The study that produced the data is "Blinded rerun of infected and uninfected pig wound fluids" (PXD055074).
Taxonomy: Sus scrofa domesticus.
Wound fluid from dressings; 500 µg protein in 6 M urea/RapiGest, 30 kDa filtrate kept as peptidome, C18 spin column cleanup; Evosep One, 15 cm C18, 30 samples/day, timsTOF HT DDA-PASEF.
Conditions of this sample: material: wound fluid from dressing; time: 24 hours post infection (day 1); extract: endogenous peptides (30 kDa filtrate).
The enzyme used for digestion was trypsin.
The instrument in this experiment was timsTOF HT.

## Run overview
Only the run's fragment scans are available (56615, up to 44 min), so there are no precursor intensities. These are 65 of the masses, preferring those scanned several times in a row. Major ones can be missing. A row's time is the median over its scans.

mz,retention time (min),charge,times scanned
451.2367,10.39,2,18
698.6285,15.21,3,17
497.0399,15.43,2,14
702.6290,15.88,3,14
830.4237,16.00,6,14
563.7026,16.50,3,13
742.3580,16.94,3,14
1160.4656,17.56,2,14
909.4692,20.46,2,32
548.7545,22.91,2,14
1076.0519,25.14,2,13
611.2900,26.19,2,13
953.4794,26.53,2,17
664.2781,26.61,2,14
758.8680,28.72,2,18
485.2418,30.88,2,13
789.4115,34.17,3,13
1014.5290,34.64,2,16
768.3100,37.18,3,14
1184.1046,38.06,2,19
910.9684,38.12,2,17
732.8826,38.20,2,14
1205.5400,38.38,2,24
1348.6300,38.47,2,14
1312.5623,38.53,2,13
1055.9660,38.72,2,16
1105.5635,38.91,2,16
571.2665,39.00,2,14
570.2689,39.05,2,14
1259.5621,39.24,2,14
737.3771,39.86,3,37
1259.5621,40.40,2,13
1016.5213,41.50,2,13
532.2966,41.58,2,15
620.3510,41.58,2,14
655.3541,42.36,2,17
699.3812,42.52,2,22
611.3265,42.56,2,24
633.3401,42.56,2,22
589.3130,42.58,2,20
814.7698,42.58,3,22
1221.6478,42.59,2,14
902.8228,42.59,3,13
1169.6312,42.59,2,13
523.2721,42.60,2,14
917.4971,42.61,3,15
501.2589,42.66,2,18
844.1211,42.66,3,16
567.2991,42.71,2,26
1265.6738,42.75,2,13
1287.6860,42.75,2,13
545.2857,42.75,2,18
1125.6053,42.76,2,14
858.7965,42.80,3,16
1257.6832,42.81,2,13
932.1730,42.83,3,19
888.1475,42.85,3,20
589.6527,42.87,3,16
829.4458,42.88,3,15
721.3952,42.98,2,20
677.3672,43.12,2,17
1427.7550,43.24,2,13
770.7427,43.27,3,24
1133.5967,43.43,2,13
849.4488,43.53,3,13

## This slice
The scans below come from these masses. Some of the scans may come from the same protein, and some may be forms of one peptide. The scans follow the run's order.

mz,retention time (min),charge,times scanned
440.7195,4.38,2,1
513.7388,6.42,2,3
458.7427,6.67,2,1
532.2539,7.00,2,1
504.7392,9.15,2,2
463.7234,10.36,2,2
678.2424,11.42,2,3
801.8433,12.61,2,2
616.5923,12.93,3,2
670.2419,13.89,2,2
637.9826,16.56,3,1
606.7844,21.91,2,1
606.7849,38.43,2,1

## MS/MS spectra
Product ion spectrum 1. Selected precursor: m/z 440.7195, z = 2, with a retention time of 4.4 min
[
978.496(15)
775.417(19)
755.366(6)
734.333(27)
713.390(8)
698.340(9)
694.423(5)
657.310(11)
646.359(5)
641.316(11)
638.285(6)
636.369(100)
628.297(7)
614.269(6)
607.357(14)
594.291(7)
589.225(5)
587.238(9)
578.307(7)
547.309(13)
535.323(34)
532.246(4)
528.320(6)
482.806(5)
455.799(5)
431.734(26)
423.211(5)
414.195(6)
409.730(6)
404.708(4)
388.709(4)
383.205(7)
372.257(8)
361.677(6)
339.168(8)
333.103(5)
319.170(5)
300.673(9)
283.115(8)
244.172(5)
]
Fragment matches:
636.369  y5
535.323  y4
734.333  b6
372.257  y3
383.205  y6++
Suggested sequence: DETYKPK, 98%

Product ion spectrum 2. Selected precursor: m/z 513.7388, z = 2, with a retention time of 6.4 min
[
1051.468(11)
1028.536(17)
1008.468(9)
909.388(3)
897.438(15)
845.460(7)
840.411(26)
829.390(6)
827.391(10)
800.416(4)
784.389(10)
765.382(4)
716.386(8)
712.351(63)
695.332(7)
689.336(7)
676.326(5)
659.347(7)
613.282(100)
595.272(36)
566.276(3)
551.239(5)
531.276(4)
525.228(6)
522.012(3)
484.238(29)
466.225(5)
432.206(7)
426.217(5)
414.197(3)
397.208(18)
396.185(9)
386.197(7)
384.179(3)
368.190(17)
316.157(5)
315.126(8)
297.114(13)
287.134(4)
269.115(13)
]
Fragment matches:
613.282  y5
712.351  y6
595.272  y5-H2O
484.238  y4
840.411  y8
397.208  y3
897.438  y9
297.114  b4-H2O
269.115  y2
827.391  b9-H2O
396.185  b5-H2O
315.126  b4
432.206  internal-ESKS
695.332  y6-NH3
525.228  b6-H2O
466.225  y4-H2O
765.382  y7-H2O
287.134  a4
414.197  b5
Suggested sequence: EGGAVESKSY, 99%

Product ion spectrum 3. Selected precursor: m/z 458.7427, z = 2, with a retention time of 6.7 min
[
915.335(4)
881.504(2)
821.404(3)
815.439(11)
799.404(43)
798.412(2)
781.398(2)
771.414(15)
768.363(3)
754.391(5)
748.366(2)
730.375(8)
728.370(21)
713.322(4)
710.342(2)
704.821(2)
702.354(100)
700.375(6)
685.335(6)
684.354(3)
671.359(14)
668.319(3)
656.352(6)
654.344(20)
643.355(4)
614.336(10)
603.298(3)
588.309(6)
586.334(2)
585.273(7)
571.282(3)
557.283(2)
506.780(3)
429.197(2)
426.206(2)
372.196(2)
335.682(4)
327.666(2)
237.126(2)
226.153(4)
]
Fragment matches:
702.354  y7
799.404  b8
728.370  b7
771.414  a8
671.359  b6
815.439  y8
614.336  b5
685.335  y7-NH3
588.309  y6
700.375  a7
643.355  a6
684.354  y7-H2O
571.282  y6-NH3
798.412  y8-NH3
586.334  a5
327.666  b6-NH3++
781.398  b8-H2O
Suggested sequence: TINREGGAV, 99%

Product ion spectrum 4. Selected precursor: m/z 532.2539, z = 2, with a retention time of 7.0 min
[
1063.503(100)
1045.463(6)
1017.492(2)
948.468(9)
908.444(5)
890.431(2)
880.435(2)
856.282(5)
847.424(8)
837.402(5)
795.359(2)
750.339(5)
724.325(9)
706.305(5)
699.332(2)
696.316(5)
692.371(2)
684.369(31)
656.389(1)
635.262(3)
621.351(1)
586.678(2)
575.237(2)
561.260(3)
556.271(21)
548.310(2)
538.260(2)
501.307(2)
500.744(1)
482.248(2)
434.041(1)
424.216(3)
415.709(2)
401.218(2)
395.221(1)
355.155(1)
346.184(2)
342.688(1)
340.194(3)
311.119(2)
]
Fragment matches:
1063.503  prec
684.369  y6
556.271  y5
724.325  b6
948.468  y8
847.424  y7
706.305  b6-H2O
908.444  b8
696.316  a6
837.402  b7
340.194  y3
424.216  y7++
880.435  a8
538.260  y5-H2O
415.709  y7-NH3++
890.431  b8-H2O
342.688  y6++
Suggested sequence: DTYKSEIAH, 99%

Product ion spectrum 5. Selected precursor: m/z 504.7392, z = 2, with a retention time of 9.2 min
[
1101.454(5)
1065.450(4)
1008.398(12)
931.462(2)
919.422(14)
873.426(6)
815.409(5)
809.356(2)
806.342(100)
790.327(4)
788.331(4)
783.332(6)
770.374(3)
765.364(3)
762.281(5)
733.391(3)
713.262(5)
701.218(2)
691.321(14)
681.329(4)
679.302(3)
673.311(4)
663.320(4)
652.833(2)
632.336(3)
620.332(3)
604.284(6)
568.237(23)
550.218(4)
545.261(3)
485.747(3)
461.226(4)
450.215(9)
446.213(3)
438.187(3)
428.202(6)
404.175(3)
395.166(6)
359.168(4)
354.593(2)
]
Fragment matches:
806.342  b9
919.422  b10
691.321  b8
450.215  b5
604.284  b7
673.311  y8
788.331  b9-H2O
663.320  a8
770.374  y9
Suggested sequence: THPGGPGSDLA, 99%

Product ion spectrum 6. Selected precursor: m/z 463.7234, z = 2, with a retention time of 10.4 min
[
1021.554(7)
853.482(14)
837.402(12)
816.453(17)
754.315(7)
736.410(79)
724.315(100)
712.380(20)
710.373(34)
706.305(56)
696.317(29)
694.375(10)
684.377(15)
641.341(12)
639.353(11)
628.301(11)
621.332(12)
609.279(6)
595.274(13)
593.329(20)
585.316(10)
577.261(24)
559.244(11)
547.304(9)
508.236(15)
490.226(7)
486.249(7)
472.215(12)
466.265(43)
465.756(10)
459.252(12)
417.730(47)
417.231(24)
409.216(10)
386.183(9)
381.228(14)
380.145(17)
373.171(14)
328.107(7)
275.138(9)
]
Against scan 4, the neutral mass is about 137.06 Da lighter. The peaks in common include scan 4's b6 and b7. Moved by the same mass: scan 4's y6 to 547.304 (y5 here), y7 to 710.373 (y6 here).
Fragment matches:
724.315  b6
706.305  b6-H2O
710.373  y6
696.317  a6
577.261  b5-H2O
380.145  b3
508.236  b4
595.274  b5
837.402  b7
547.304  y5
490.226  b4-H2O
Suggested sequence: DTYKSEIA, 99%

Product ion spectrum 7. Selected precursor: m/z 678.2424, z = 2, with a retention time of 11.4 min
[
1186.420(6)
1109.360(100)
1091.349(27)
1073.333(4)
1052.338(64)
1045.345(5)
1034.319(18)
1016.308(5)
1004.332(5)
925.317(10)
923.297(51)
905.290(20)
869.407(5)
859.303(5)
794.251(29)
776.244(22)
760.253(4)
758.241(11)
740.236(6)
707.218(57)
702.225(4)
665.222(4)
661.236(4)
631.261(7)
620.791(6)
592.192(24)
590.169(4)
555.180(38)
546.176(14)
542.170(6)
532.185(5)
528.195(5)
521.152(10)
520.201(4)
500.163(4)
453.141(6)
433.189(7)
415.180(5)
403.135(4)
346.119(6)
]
Fragment matches:
1109.360  b10
1052.338  b9
707.218  b6
923.297  b8
794.251  b7
1091.349  b10-H2O
592.192  b5
776.244  b7-H2O
905.290  b8-H2O
1034.319  b9-H2O
521.152  b4
631.261  y6-H2O
433.189  y4
528.195  b5-CH4SO
415.180  y4-H2O
Suggested sequence: M[Oxidation]EDEADSEEGLD, 99%

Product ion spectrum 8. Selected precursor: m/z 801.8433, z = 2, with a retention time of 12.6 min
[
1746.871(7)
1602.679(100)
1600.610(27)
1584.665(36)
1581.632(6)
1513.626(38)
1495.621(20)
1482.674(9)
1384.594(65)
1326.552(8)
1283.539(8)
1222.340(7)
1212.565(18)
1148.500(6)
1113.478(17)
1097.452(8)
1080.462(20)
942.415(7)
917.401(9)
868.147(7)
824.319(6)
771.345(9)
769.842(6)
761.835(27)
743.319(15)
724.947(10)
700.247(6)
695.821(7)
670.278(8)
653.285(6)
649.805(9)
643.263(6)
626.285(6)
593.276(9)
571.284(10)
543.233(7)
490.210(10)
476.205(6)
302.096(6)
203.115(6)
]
Fragment matches:
1602.679  prec
1384.594  b13
1513.626  b14
1495.621  b14-H2O
1113.478  b10
490.210  y5
653.285  y6
769.842  prec-CH4SO++
626.285  b12-H2O++
Suggested sequence: MVGM[Oxidation]GQKDSYVGDEA, 35%; else M[Oxidation]VGMGQKDSYVGDEA, 20%

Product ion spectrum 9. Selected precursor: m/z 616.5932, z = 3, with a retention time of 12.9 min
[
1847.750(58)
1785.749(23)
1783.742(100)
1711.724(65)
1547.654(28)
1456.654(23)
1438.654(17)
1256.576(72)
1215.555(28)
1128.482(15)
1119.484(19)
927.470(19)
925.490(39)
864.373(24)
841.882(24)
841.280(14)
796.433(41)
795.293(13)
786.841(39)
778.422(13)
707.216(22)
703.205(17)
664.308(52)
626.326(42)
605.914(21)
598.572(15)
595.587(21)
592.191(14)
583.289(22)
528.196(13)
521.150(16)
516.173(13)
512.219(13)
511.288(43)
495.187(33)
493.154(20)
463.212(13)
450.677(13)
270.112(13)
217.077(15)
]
Compared with scan 7, the neutral mass is about 492.29 Da heavier. The peaks in common include that scan's b4, b5 and b6.
Fragment matches:
1256.576  y12
1847.750  prec
664.308  y13++
626.326  y6
796.433  y8
1456.654  y14
707.216  b6
1438.654  y14-H2O
521.150  b4
592.191  b5
528.196  b5-CH4SO
778.422  y8-H2O
Suggested sequence: M[Oxidation]EDEADSEEGLDLKGGH, 90%

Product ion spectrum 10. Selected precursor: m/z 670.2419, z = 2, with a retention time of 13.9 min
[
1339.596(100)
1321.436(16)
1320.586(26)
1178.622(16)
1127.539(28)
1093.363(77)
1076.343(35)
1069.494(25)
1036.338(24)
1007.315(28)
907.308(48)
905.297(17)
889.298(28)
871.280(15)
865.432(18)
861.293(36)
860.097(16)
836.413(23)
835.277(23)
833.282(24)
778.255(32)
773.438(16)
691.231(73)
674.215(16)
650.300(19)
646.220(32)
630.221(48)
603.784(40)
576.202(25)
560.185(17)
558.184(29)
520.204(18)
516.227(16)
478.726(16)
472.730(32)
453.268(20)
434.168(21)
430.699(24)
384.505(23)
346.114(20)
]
Compared with scan 7, this peptide measures about 16.00 Da lighter. Shifted by that mass: scan 7's b5 to 576.202, b6 to 691.231, b7 to 778.255, b8 to 907.308, b9 to 1036.338.
Fragment matches:
1093.363  b10
691.231  b6
907.308  b8
778.255  b7
558.184  b5-H2O
889.298  b8-H2O
576.202  b5
1036.338  b9
Suggested sequence: MEDEADSEEGLD, 99%

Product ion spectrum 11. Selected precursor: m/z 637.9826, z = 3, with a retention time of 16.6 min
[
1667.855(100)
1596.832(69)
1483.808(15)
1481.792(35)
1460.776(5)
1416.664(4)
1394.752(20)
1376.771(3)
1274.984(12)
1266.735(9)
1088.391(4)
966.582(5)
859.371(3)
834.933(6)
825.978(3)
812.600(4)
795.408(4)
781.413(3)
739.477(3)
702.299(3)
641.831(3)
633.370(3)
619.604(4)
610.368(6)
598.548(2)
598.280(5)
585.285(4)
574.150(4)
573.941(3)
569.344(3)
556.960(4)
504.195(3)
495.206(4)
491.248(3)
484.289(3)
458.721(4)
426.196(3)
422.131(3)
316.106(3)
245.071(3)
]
Fragment matches:
1667.855  y16
1596.832  y15
1481.792  y14
1394.752  y13
610.368  y6
966.582  y9
1376.771  y13-H2O
633.370  y12++
Suggested sequence: DEADSEEGLDLKGGHVIK, 80%

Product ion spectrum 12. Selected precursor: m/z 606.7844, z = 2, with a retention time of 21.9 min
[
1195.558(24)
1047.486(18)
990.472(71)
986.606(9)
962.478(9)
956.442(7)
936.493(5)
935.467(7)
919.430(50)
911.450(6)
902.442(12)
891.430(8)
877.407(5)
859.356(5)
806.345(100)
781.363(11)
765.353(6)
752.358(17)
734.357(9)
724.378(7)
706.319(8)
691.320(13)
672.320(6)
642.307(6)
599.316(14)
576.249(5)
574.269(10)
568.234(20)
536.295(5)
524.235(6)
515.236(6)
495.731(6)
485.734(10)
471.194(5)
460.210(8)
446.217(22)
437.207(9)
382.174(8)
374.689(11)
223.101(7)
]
Against scan 5, the neutral mass is about 204.09 Da heavier. The peaks in common include that scan's b8, b9 and b10. Shifted by that mass: scan 5's y8 to 877.407 (y10 here).
Fragment matches:
806.345  b9
990.472  b11
919.430  b10
1047.486  b12
691.320  b8
962.478  a11
460.210  b10++
891.430  a10
956.442  y11-H2O
515.236  b12-H2O++
495.731  b11++
877.407  y10
Suggested sequence: THPGGPGSDLAGF, 99%

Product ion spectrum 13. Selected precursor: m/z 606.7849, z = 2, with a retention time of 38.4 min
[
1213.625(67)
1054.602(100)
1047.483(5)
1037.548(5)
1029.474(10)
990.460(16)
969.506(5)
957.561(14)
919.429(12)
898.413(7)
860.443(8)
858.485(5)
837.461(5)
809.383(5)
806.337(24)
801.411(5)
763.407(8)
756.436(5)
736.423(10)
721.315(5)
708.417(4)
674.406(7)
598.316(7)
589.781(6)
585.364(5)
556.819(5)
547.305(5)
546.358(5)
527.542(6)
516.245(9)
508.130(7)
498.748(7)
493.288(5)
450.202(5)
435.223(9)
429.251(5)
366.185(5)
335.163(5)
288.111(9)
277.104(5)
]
Same precursor as scan 12, but 17 min later. Shared peaks include scan 12's b9, b10, b11 and b12.
Fragment matches:
806.337  b9
990.460  b11
919.429  b10
1029.474  b12-H2O
1047.483  b12
450.202  b5
Suggested sequence: THPGGPGSDLAGF, 85%

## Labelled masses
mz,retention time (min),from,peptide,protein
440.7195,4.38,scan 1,DETYKPK,ALB
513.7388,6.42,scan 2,EGGAVESKSY,Fibrinogen alpha chain (A0A8D1JIP8)
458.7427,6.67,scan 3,TINREGGAV,Fibrinogen alpha chain (A0A8D1JIP8)
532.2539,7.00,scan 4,DTYKSEIAH,ALB
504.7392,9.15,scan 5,THPGGPGSDLA,Fibrinogen alpha chain (A0A8D1JIP8)
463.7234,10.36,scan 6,DTYKSEIA,ALB
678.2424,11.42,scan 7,M[Oxidation]EDEADSEEGLD,Fibrinogen alpha chain (A0A8D1JIP8)
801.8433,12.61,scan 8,MVGM[Oxidation]GQKDSYVGDEA (only a guess),"ACTB (or a close relative), if the peptide is right"
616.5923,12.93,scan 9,M[Oxidation]EDEADSEEGLDLKGGH,Fibrinogen alpha chain (A0A8D1JIP8)
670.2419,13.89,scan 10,MEDEADSEEGLD,Fibrinogen alpha chain (A0A8D1JIP8)
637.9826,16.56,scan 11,DEADSEEGLDLKGGHVIK (uncertain),"Fibrinogen alpha chain (A0A8D1JIP8), if the peptide is right"
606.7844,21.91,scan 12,THPGGPGSDLAGF,Fibrinogen alpha chain (A0A8D1JIP8)
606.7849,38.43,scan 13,THPGGPGSDLAGF,Fibrinogen alpha chain (A0A8D1JIP8)

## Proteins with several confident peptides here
- Scans 1, 4 and 6: 3 peptides of Albumin (ALB, P08835). These scans cover residues 25-33 and 517-523 of its 607 residues.
- Scans 2, 3, 5, 7, 9, 10, 12 and 13: 6 peptides of Fibrinogen alpha chain (A0A8D1JIP8). These scans cover residues 606-618, 643-656 and 658-674 of its 923 residues. Scan 11 may belong here too.